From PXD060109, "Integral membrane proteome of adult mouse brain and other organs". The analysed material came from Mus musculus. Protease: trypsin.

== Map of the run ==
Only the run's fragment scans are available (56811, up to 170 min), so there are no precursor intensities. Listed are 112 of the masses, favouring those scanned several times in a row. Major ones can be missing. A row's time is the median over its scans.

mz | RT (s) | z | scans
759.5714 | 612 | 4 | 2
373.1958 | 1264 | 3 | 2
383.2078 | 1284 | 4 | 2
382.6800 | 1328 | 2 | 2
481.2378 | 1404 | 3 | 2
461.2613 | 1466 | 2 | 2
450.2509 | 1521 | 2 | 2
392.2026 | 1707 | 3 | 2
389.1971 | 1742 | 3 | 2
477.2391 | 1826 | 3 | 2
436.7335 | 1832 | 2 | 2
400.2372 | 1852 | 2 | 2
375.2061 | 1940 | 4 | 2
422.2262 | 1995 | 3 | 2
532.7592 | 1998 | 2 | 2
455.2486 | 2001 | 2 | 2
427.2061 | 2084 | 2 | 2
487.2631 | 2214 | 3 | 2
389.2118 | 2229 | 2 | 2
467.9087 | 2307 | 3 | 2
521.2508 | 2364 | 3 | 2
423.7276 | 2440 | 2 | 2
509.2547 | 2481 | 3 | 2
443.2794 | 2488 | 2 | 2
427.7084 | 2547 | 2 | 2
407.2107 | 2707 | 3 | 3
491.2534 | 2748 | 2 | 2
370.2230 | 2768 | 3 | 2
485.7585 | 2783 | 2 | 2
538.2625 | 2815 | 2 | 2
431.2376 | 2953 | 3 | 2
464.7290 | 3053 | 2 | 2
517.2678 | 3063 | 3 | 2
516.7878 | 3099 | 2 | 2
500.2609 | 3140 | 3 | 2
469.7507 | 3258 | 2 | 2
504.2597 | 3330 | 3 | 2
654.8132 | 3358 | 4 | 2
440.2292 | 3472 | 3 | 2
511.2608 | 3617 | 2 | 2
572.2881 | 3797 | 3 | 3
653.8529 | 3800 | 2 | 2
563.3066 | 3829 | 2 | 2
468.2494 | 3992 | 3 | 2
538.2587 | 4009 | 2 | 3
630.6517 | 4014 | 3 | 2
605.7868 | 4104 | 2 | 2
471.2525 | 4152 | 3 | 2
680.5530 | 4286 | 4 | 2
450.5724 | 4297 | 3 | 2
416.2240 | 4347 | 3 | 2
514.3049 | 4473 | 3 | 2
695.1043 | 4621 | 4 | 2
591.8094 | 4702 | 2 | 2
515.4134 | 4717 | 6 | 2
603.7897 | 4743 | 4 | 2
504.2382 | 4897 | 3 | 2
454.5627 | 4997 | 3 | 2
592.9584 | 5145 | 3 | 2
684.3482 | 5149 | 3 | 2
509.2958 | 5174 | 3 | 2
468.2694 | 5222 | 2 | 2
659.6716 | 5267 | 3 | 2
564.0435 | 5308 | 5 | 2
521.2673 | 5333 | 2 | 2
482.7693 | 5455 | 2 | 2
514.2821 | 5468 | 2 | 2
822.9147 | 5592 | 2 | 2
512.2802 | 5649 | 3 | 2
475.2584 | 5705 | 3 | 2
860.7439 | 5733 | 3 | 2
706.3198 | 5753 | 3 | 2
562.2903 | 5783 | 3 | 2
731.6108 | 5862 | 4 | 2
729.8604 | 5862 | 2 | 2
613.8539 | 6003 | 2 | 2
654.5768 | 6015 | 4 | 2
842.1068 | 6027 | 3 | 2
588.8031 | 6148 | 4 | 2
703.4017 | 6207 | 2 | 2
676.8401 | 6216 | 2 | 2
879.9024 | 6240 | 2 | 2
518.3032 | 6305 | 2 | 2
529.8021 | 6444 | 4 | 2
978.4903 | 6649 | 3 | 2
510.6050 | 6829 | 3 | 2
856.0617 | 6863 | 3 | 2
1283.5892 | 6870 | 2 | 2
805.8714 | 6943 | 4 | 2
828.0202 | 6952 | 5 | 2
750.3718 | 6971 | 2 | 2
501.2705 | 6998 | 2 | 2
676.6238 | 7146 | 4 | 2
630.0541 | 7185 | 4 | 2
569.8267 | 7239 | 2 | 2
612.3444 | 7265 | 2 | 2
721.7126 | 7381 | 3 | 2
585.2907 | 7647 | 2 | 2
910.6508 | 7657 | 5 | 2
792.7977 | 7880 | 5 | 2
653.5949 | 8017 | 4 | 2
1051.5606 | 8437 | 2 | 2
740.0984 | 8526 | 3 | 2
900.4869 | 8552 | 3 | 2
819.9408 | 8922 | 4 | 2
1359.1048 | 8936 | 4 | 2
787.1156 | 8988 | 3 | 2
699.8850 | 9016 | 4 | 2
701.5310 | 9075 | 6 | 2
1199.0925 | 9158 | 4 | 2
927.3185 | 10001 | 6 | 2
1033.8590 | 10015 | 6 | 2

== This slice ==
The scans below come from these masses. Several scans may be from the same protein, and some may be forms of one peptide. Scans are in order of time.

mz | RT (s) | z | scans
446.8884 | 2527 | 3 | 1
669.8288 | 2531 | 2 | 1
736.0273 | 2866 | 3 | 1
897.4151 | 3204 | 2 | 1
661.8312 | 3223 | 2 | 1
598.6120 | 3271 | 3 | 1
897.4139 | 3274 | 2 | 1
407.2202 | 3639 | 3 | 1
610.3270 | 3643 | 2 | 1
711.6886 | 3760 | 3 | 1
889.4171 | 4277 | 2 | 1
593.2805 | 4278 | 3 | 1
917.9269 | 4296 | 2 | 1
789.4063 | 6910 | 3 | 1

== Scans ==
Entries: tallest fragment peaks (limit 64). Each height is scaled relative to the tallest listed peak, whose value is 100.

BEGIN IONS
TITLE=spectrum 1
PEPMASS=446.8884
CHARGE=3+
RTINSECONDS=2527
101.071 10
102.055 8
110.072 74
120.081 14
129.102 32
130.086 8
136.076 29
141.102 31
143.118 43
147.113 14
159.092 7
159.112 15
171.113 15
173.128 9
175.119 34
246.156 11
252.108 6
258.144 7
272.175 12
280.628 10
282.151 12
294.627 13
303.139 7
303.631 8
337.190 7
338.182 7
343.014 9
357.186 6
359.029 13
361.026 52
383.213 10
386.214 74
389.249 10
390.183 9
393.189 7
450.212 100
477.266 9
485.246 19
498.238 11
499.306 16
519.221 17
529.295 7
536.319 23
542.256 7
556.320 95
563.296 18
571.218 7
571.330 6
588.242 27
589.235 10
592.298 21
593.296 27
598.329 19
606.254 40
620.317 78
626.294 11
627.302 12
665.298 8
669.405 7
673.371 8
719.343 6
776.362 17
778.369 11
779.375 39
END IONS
Fragment matches: 175.119 = y(1) +R; 246.156 = y(2) +A; 393.189 = y(3) +M[+15.9949]; 450.212 = y(4) +G; 563.296 = y(5) +L; 282.151 = y(5)^2; 620.317 = y(6) +G; 390.183 = b(3) +KNM[+15.9949]; 519.221 = b(4) +E; 606.254 = b(5) +S; 303.631 = b(5)^2; 719.343 = b(6) +I; 776.362 = b(7) +G; 386.214 = y(4)-CH4SO; 556.320 = y(6)-CH4SO; 669.405 = y(7)-CH4SO; 542.256 = b(5)-CH4SO; 588.242 = b(5)-H2O; 589.235 = b(5)-NH3; 294.627 = b(5)-H2O^2; 258.144 = int. SIG; 102.055 = imm. E
Peptide matches: {"KNM[+15.9949]ESIGLGM[+15.9949]AR": "99%"}

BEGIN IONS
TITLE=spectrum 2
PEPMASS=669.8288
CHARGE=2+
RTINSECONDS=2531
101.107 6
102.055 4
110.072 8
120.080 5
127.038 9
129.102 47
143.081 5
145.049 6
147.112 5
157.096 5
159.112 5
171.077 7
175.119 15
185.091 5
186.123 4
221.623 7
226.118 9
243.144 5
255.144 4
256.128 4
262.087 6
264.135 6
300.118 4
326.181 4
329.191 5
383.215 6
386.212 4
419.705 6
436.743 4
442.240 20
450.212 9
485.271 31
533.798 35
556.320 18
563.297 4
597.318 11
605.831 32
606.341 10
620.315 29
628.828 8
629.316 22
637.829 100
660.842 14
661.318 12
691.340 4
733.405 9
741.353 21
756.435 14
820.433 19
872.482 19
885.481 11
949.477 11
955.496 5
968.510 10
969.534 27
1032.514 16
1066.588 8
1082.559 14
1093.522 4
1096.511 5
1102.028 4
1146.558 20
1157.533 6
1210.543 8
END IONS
Same neutral mass as scan 1, in a different charge state and at about the same time. Shared peaks include that scan's y(1), y(4), y(5) and y(6).
Fragment matches: 175.119 = y(1) +R; 450.212 = y(4) +GM[+15.9949]A; 563.297 = y(5) +L; 620.315 = y(6) +G; 733.405 = y(7) +I; 820.433 = y(8) +S; 949.477 = y(9) +E; 1096.511 = y(10) +M[+15.9949]; 1210.543 = y(11) +N; 243.144 = b(2) +KN; 329.191 = y(3)-CH4SO; 386.212 = y(4)-CH4SO; 556.320 = y(6)-CH4SO; 756.435 = y(8)-CH4SO; 885.481 = y(9)-CH4SO; 1032.514 = y(10)-CH4SO; 1146.558 = y(11)-CH4SO; 226.118 = b(2)-NH3; 326.181 = b(3)-CH4SO; 101.107 = a(1); 637.829 = parent-CH4SO^2; 661.318 = parent-NH3^2; 102.055 = imm. E
Peptide matches: {"KNM[+15.9949]ESIGLGM[+15.9949]AR": "99%"}

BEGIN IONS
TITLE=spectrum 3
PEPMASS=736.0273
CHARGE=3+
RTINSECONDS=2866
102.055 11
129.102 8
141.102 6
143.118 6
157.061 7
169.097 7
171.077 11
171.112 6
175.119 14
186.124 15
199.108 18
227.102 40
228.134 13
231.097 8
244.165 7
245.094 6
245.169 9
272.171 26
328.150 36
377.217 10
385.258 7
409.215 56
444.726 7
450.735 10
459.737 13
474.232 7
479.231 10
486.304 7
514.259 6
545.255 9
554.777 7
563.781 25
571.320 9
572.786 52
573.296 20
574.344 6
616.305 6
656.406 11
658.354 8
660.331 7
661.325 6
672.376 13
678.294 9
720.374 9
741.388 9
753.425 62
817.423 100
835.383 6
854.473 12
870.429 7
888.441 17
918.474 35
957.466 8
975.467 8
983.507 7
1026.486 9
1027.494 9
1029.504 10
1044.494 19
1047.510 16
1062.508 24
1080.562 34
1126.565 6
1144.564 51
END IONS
Fragment matches: 175.119 = y(1) +R; 272.171 = y(2) +P; 385.258 = y(3) +L; 486.304 = y(4) +T; 720.374 = y(6) +M[+15.9949]S; 817.423 = y(7) +P; 409.215 = y(7)^2; 918.474 = y(8) +T; 459.737 = y(8)^2; 1047.510 = y(9) +E; 1144.564 = y(10) +P; 572.786 = y(10)^2; 616.305 = y(11)^2 +S; 228.134 = b(2) +VQ; 571.320 = b(5) +K[+57.0215]GT; 658.354 = b(6) +S; 888.441 = b(8) +TE; 444.726 = b(8)^2; 975.467 = b(9) +S; 1062.508 = b(10) +S; 753.425 = y(7)-CH4SO; 377.217 = y(7)-CH4SO^2; 854.473 = y(8)-CH4SO; 450.735 = y(8)-H2O^2; 1029.504 = y(9)-H2O; 1080.562 = y(10)-CH4SO; 1126.565 = y(10)-H2O; 563.781 = y(10)-H2O^2; 741.388 = b(7)-H2O; 870.429 = b(8)-H2O; 957.466 = b(9)-H2O; 479.231 = b(9)-H2O^2; 1044.494 = b(10)-H2O; 171.112 = int. TP-CO; 199.108 = int. TP; 227.102 = int. PE; 231.097 = int. TE; 245.094 = int. PM[+15.9949]; 328.150 = int. PET; 102.055 = imm. E
Peptide matches: {"VQK[+57.0215]GTSTESSPETPM[+15.9949]STLPR": "65%"}

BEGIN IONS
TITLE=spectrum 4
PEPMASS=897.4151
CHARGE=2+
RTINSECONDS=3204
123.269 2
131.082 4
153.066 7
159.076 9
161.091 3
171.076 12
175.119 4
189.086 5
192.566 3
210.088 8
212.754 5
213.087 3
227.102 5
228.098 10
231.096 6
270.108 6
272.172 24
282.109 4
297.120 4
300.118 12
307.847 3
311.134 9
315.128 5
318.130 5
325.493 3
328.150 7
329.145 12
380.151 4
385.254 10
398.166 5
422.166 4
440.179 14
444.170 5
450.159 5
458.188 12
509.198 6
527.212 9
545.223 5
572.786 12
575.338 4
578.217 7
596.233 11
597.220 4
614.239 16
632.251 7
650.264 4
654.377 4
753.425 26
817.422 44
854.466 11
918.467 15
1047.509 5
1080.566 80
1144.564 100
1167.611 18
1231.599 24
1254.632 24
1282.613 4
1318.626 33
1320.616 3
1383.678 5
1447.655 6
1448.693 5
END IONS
Fragment matches: 175.119 = y(1) +R; 272.172 = y(2) +P; 385.254 = y(3) +L; 817.422 = y(7); 918.467 = y(8) +T; 1047.509 = y(9) +E; 1144.564 = y(10) +P; 572.786 = y(10)^2; 1231.599 = y(11) +S; 1318.626 = y(12) +S; 1447.655 = y(13) +E; 159.076 = b(2) +GT; 650.264 = b(7); 753.425 = y(7)-CH4SO; 854.466 = y(8)-CH4SO; 1080.566 = y(10)-CH4SO; 1254.632 = y(12)-CH4SO; 1383.678 = y(13)-CH4SO; 228.098 = b(3)-H2O; 329.145 = b(4)-H2O; 458.188 = b(5)-H2O; 545.223 = b(6)-H2O; 632.251 = b(7)-H2O; 131.082 = a(2); 161.091 = int. TS-CO; 171.076 = int. TS-H2O; 189.086 = int. TS; 213.087 = int. TE-H2O; 227.102 = int. PE; 231.096 = int. TE; 300.118 = int. STE-H2O; 318.130 = int. STE; 328.150 = int. PET
Peptide matches: {"GTSTESSPETPM[+15.9949]STLPR": "99%"}

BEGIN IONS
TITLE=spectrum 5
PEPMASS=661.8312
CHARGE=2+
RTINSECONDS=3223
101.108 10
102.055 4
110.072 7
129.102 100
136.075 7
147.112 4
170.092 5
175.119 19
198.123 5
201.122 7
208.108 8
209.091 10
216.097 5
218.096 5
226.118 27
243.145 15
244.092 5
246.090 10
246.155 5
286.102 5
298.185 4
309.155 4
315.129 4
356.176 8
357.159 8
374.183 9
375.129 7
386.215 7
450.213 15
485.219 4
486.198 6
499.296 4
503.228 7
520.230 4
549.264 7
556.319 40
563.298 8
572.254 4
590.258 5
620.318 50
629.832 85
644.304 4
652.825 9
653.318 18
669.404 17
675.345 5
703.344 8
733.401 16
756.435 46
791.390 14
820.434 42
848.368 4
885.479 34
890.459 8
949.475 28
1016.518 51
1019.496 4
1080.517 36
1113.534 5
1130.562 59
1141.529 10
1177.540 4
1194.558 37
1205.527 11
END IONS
Against scan 2, this peptide measures about 16.00 Da lighter. The peaks in common include scan 2's b(2), y(1), y(4), y(5), y(6), y(7), y(8) and y(9). Shifted by that mass: scan 2's y(10) to 1080.517, y(11) to 1194.558.
Fragment matches: 175.119 = y(1) +R; 246.155 = y(2) +A; 450.213 = y(4) +GM[+15.9949]; 563.298 = y(5) +L; 620.318 = y(6) +G; 733.401 = y(7) +I; 820.434 = y(8) +S; 949.475 = y(9) +E; 1080.517 = y(10) +M; 1194.558 = y(11) +N; 243.145 = b(2) +KN; 374.183 = b(3) +M; 503.228 = b(4) +E; 590.258 = b(5) +S; 703.344 = b(6) +I; 386.215 = y(4)-CH4SO; 499.296 = y(5)-CH4SO; 556.319 = y(6)-CH4SO; 669.404 = y(7)-CH4SO; 756.435 = y(8)-CH4SO; 885.479 = y(9)-CH4SO; 1016.518 = y(10)-CH4SO; 1130.562 = y(11)-CH4SO; 1177.540 = y(11)-NH3; 226.118 = b(2)-NH3; 356.176 = b(3)-H2O; 357.159 = b(3)-NH3; 485.219 = b(4)-H2O; 486.198 = b(4)-NH3; 572.254 = b(5)-H2O; 101.108 = a(1); 675.345 = a(6); 629.832 = parent-CH4SO^2; 652.825 = parent-H2O^2; 653.318 = parent-NH3^2; 102.055 = imm. E
Peptide matches: {"KNMESIGLGM[+15.9949]AR": "99%"}

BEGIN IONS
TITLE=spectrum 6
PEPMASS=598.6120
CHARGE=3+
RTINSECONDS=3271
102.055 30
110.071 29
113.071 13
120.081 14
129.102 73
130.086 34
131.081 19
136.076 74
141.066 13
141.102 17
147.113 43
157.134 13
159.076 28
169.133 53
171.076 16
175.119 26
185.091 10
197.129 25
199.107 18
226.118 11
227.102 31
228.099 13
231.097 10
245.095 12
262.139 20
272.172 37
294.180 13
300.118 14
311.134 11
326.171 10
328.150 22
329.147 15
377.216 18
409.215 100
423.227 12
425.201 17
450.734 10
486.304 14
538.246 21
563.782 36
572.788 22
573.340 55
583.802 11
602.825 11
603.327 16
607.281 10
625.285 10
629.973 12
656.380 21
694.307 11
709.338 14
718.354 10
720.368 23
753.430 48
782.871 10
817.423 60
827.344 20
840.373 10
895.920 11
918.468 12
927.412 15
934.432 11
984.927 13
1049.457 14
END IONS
The same neutral mass as scan 4, at another charge. The peaks in common include scan 4's b(2), y(1), y(2), y(7), y(8) and y(10)^2.
Fragment matches: 175.119 = y(1) +R; 272.172 = y(2) +P; 486.304 = y(4) +TL; 573.340 = y(5) +S; 720.368 = y(6) +M[+15.9949]; 817.423 = y(7) +P; 409.215 = y(7)^2; 918.468 = y(8) +T; 572.788 = y(10)^2 +PE; 159.076 = b(2) +GT; 753.430 = y(7)-CH4SO; 377.216 = y(7)-CH4SO^2; 450.734 = y(8)-H2O^2; 563.782 = y(10)-H2O^2; 141.066 = b(2)-H2O; 228.099 = b(3)-H2O; 329.147 = b(4)-H2O; 131.081 = a(2); 328.150 = int. PET; 425.201 = int. PETP; 102.055 = imm. E
Peptide matches: {"GTSTESSPETPM[+15.9949]STLPR": "99%"}

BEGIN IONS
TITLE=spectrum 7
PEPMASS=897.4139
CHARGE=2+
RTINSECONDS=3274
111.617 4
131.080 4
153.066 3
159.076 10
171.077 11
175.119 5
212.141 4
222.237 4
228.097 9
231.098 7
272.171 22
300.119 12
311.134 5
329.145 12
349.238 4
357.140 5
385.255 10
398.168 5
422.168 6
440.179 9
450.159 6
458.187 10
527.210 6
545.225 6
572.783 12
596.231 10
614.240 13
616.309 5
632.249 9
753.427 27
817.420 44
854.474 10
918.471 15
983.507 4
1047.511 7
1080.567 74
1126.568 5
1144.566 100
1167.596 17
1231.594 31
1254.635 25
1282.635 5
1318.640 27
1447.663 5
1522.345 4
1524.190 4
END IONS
The same neutral mass as scan 6, in a different charge state and at about the same time. Recurring here: that scan's b(2), y(1), y(2), y(7), y(8) and y(10)^2.
Fragment matches: 175.119 = y(1) +R; 272.171 = y(2) +P; 385.255 = y(3) +L; 817.420 = y(7); 918.471 = y(8) +T; 1047.511 = y(9) +E; 1144.566 = y(10) +P; 572.783 = y(10)^2; 1231.594 = y(11) +S; 616.309 = y(11)^2; 1318.640 = y(12) +S; 1447.663 = y(13) +E; 159.076 = b(2) +GT; 753.427 = y(7)-CH4SO; 854.474 = y(8)-CH4SO; 983.507 = y(9)-CH4SO; 1080.567 = y(10)-CH4SO; 1167.596 = y(11)-CH4SO; 1254.635 = y(12)-CH4SO; 228.097 = b(3)-H2O; 329.145 = b(4)-H2O; 458.187 = b(5)-H2O; 545.225 = b(6)-H2O; 632.249 = b(7)-H2O; 131.080 = a(2); 231.098 = int. TE
Peptide matches: {"GTSTESSPETPM[+15.9949]STLPR": "99%"}

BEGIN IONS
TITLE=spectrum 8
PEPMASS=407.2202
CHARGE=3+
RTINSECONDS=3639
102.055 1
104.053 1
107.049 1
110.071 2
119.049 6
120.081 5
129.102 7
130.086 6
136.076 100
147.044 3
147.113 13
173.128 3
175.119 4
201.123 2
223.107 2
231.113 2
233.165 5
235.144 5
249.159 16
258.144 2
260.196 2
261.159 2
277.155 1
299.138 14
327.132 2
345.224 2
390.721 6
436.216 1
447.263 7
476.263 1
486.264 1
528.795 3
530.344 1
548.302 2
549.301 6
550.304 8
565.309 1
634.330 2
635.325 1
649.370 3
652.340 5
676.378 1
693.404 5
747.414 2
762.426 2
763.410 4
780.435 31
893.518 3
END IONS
Fragment matches: 147.113 = y(1) +K; 530.344 = y(4) +RVQ; 693.404 = y(5) +Y; 780.435 = y(6) +S; 390.721 = y(6)^2; 893.518 = y(7) +I; 447.263 = y(7)^2; 528.795 = y(8)^2 +Y; 327.132 = b(2) +YY; 129.102 = y(1)-H2O; 130.086 = y(1)-NH3; 258.144 = y(2)-NH3; 676.378 = y(5)-NH3; 762.426 = y(6)-H2O; 763.410 = y(6)-NH3; 299.138 = a(2); 173.128 = int. IS-CO; 201.123 = int. IS; 249.159 = int. YI-CO; 277.155 = int. YI; 136.076 = imm. Y
Peptide matches: {"YYISYRVQK": "99%"}

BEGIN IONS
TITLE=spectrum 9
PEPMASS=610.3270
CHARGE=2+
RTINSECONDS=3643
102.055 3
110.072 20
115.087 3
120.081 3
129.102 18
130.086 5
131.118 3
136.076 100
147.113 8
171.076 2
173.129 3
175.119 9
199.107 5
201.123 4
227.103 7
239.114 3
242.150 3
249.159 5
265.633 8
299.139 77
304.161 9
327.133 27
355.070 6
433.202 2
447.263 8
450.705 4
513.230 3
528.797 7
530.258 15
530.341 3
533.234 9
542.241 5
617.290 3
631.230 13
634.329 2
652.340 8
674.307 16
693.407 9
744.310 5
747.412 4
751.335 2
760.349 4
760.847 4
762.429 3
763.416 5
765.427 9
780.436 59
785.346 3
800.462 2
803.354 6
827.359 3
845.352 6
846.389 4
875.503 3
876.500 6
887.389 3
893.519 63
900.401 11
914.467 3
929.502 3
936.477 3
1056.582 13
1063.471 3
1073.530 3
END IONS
Same neutral mass as scan 8, in a different charge state and at about the same time. Recurring here: that scan's b(2), y(1), y(4), y(5), y(6), y(7), y(7)^2 and y(8)^2.
Fragment matches: 147.113 = y(1) +K; 530.341 = y(4) +RVQ; 693.407 = y(5) +Y; 780.436 = y(6) +S; 893.519 = y(7) +I; 447.263 = y(7)^2; 1056.582 = y(8) +Y; 528.797 = y(8)^2; 327.133 = b(2) +YY; 129.102 = y(1)-H2O; 130.086 = y(1)-NH3; 762.429 = y(6)-H2O; 763.416 = y(6)-NH3; 875.503 = y(7)-H2O; 876.500 = y(7)-NH3; 299.139 = a(2); 173.129 = int. IS-CO; 201.123 = int. IS; 136.076 = imm. Y
Peptide matches: {"YYISYRVQK": "99%"}
Probable second peptide in the scan: DDREDITHTYKYPEGSPEER, 4+, precursor 610.03. Ions: 175.119 = y(1); 304.161 = y(2); 433.202 = y(3); 530.258 = y(4); 617.290 = y(5); 631.230 = b(5); 674.307 = y(6); 744.310 = b(6); 803.354 = y(7); 900.401 = y(8); 1063.471 = y(9)

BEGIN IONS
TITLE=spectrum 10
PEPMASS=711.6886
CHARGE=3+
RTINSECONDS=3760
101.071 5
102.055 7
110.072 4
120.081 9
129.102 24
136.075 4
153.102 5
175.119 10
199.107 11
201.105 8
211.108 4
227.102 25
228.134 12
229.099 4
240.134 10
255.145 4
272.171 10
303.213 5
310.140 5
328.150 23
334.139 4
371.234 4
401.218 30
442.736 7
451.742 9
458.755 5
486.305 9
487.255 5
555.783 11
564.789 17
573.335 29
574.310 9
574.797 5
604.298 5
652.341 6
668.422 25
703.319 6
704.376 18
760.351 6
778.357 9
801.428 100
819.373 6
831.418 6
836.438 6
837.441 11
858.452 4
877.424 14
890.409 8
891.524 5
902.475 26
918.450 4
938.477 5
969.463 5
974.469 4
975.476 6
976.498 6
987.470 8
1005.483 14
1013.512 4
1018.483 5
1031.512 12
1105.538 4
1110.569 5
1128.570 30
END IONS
Relative to scan 6, this peptide measures about 339.23 Da heavier. Shared peaks include scan 6's y(1), y(2), y(4) and y(5).
Fragment matches: 175.119 = y(1) +R; 272.171 = y(2) +P; 486.305 = y(4) +TL; 573.335 = y(5) +S; 704.376 = y(6) +M; 801.428 = y(7) +P; 401.218 = y(7)^2; 902.475 = y(8) +T; 451.742 = y(8)^2; 1031.512 = y(9) +E; 1128.570 = y(10) +P; 564.789 = y(10)^2; 228.134 = b(2) +VQ; 831.418 = b(8); 918.450 = b(9) +S; 1005.483 = b(10) +S; 255.145 = y(2)-NH3; 442.736 = y(8)-H2O^2; 1013.512 = y(9)-H2O; 1110.569 = y(10)-H2O; 555.783 = y(10)-H2O^2; 211.108 = b(2)-NH3; 987.470 = b(10)-H2O; 199.107 = int. TP; 201.105 = int. PM-CO; 227.102 = int. PE; 229.099 = int. PM; 310.140 = int. PET-H2O; 328.150 = int. PET; 101.071 = imm. Q; 102.055 = imm. E
Peptide matches: {"VQKGTSTESSPETPMSTLPR": "99%"}

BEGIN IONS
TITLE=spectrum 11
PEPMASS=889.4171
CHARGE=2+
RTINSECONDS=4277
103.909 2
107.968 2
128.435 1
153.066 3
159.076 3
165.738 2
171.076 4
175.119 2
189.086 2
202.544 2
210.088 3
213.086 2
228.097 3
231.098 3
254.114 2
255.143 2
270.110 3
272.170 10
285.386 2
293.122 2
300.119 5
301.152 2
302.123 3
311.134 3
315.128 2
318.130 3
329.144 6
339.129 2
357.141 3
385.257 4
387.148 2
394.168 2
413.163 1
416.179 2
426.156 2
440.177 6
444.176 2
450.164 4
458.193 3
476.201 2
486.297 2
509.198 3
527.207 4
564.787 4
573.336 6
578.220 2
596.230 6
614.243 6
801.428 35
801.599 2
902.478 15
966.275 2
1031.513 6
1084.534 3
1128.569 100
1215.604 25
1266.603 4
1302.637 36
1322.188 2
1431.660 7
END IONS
Against scan 7, this peptide measures about 15.99 Da lighter. Recurring here: that scan's b(2), y(1), y(2) and y(3). Moved by the same mass, divided by the ion's charge: scan 7's y(7) to 801.428, y(8) to 902.478, y(9) to 1031.513, y(10) to 1128.569, y(10)^2 to 564.787.
Fragment matches: 175.119 = y(1) +R; 272.170 = y(2) +P; 385.257 = y(3) +L; 486.297 = y(4) +T; 573.336 = y(5) +S; 801.428 = y(7) +PM; 902.478 = y(8) +T; 1031.513 = y(9) +E; 1128.569 = y(10) +P; 564.787 = y(10)^2; 1215.604 = y(11) +S; 1302.637 = y(12) +S; 1431.660 = y(13) +E; 159.076 = b(2) +GT; 476.201 = b(5) +STE; 255.143 = y(2)-NH3; 228.097 = b(3)-H2O; 329.144 = b(4)-H2O; 458.193 = b(5)-H2O; 171.076 = int. TS-H2O; 189.086 = int. TS; 213.086 = int. TE-H2O; 231.098 = int. TE; 300.119 = int. STE-H2O; 318.130 = int. STE
Peptide matches: {"GTSTESSPETPMSTLPR": "99%"}

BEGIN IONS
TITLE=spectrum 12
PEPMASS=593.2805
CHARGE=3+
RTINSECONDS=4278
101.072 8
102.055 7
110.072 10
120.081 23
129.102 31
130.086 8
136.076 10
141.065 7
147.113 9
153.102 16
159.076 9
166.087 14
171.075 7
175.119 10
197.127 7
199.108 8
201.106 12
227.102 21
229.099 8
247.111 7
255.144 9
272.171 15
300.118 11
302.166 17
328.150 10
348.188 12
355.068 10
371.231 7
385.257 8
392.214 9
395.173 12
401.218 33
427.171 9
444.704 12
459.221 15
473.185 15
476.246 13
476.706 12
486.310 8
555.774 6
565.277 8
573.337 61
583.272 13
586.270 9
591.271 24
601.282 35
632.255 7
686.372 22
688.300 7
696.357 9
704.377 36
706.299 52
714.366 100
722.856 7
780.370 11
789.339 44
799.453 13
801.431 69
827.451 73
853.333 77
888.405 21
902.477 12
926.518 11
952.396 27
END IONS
Same neutral mass as scan 11, in a different charge state and at about the same time. Shared peaks include scan 11's b(2), y(1), y(2), y(3), y(5), y(7) and y(8).
Fragment matches: 175.119 = y(1) +R; 272.171 = y(2) +P; 385.257 = y(3) +L; 486.310 = y(4) +T; 573.337 = y(5) +S; 704.377 = y(6) +M; 801.431 = y(7) +P; 401.218 = y(7)^2; 902.477 = y(8) +T; 159.076 = b(2) +GT; 255.144 = y(2)-NH3; 686.372 = y(6)-H2O; 392.214 = y(7)-H2O^2; 141.065 = b(2)-H2O; 632.255 = b(7)-H2O; 328.150 = int. PET; 102.055 = imm. E
Peptide matches: {"GTSTESSPETPMSTLPR": "99%"}
Probable second peptide in the scan: KLEDDILVM[+15.9949]DDQNSK, 3+, precursor 593.62. Ions: 147.113 = y(1); 348.188 = y(3); 371.231 = b(3); 476.246 = y(4); 591.271 = y(5); 601.282 = b(5); 706.299 = y(6); 714.366 = b(6); 827.451 = b(7); 853.333 = y(7); 926.518 = b(8)

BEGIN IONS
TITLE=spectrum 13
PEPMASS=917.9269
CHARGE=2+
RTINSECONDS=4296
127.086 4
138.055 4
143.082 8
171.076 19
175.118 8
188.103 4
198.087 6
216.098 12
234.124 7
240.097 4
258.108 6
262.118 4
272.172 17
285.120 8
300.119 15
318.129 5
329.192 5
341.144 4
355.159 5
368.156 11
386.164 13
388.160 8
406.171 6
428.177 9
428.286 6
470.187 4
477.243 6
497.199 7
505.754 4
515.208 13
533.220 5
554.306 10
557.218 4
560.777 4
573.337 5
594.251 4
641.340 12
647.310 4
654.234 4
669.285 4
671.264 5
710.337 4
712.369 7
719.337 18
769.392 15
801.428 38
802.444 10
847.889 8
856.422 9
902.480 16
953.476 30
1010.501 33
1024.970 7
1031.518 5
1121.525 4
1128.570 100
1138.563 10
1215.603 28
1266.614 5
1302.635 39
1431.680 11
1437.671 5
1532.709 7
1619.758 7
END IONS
Against scan 12, the neutral mass is about 57.02 Da heavier. Recurring here: that scan's y(1), y(2), y(5), y(7) and y(8). Moved by the same mass: scan 12's b(2) to 216.098.
Fragment matches: 175.118 = y(1) +R; 272.172 = y(2) +P; 573.337 = y(5) +STL; 801.428 = y(7) +PM; 902.480 = y(8) +T; 1031.518 = y(9) +E; 1128.570 = y(10) +P; 1215.603 = y(11) +S; 1302.635 = y(12) +S; 1431.680 = y(13) +E; 1619.758 = y(15) +ST; 216.098 = b(2) +[+57.0215]-GT; 533.220 = b(5) +STE; 198.087 = b(2)-H2O; 285.120 = b(3)-H2O; 386.164 = b(4)-H2O; 515.208 = b(5)-H2O; 188.103 = a(2); 300.119 = int. STE-H2O; 318.129 = int. STE
Peptide matches: {"[+57.0215]-GTSTESSPETPMSTLPR": "70%"}

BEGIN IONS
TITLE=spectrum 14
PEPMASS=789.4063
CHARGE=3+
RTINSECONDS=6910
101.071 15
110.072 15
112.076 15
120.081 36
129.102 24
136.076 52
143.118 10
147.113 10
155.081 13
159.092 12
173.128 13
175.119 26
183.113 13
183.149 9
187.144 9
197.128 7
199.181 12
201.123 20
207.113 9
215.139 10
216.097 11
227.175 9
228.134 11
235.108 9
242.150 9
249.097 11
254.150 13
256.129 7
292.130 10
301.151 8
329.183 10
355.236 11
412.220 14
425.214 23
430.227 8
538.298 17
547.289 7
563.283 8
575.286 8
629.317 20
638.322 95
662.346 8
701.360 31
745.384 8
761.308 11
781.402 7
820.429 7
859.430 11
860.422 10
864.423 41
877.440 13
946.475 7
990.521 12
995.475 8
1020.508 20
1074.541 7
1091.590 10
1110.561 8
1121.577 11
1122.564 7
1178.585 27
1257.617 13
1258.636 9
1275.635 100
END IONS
Fragment matches: 175.119 = y(1) +R; 425.214 = y(3) +SY; 538.298 = y(4) +I; 701.360 = y(5) +Y; 864.423 = y(6) +Y; 1020.508 = y(7) +K[+27.9949]; 1178.585 = y(9) +GT; 1275.635 = y(10) +P; 638.322 = y(10)^2; 745.384 = y(12)^2 +LT; 201.123 = b(2) +LS; 563.283 = b(5) +AYQ; 662.346 = b(6) +V; 877.440 = b(8) +TN; 990.521 = b(9) +L; 1257.617 = y(10)-H2O; 629.317 = y(10)-H2O^2; 183.113 = b(2)-H2O; 254.150 = b(3)-H2O; 859.430 = b(8)-H2O; 860.422 = b(8)-NH3; 1074.541 = b(10)-NH3; 173.128 = a(2); 155.081 = int. PG; 187.144 = int. LT-CO; 197.128 = int. LT-H2O; 207.113 = int. AY-CO; 215.139 = int. LT; 216.097 = int. TN; 228.134 = int. QV; 235.108 = int. AY; 256.129 = int. TPG; 292.130 = int. YQ; 329.183 = int. QVT; 412.220 = int. PGTK[+27.9949]; 430.227 = int. TNLT; 101.071 = imm. Q; 136.076 = imm. Y
Peptide matches: {"LSAYQVTNLTPGTK[+27.9949]YYISYR": "90%"}

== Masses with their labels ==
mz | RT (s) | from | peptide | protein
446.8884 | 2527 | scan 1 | KNM[+15.9949]ESIGLGM[+15.9949]AR | Upk2
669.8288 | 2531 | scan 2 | KNM[+15.9949]ESIGLGM[+15.9949]AR | Upk2
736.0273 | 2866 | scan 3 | VQK[+57.0215]GTSTESSPETPM[+15.9949]STLPR (uncertain) | Upk2, if the peptide is right
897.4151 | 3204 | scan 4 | GTSTESSPETPM[+15.9949]STLPR | Upk2
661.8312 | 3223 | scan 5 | KNMESIGLGM[+15.9949]AR | Upk2
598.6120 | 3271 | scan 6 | GTSTESSPETPM[+15.9949]STLPR | Upk2
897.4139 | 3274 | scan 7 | GTSTESSPETPM[+15.9949]STLPR | Upk2
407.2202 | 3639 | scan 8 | YYISYRVQK | Upk2
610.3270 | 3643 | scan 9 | YYISYRVQK | Upk2
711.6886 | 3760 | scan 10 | VQKGTSTESSPETPMSTLPR | Upk2
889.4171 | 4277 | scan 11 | GTSTESSPETPMSTLPR | Upk2
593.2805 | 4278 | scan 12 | GTSTESSPETPMSTLPR | Upk2
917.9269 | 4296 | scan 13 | [+57.0215]-GTSTESSPETPMSTLPR (uncertain) | Upk2, if the peptide is right
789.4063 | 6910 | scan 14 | LSAYQVTNLTPGTK[+27.9949]YYISYR | Upk2

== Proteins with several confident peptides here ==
- Scans 1, 2, 4, 5, 6, 7, 8, 9, 10, 11, 12 and 14: 5 peptides of Uroplakin-2 (Upk2, P38575). These scans cover residues 101-152 of its 184 residues. Scans 3 and 13 may belong here too.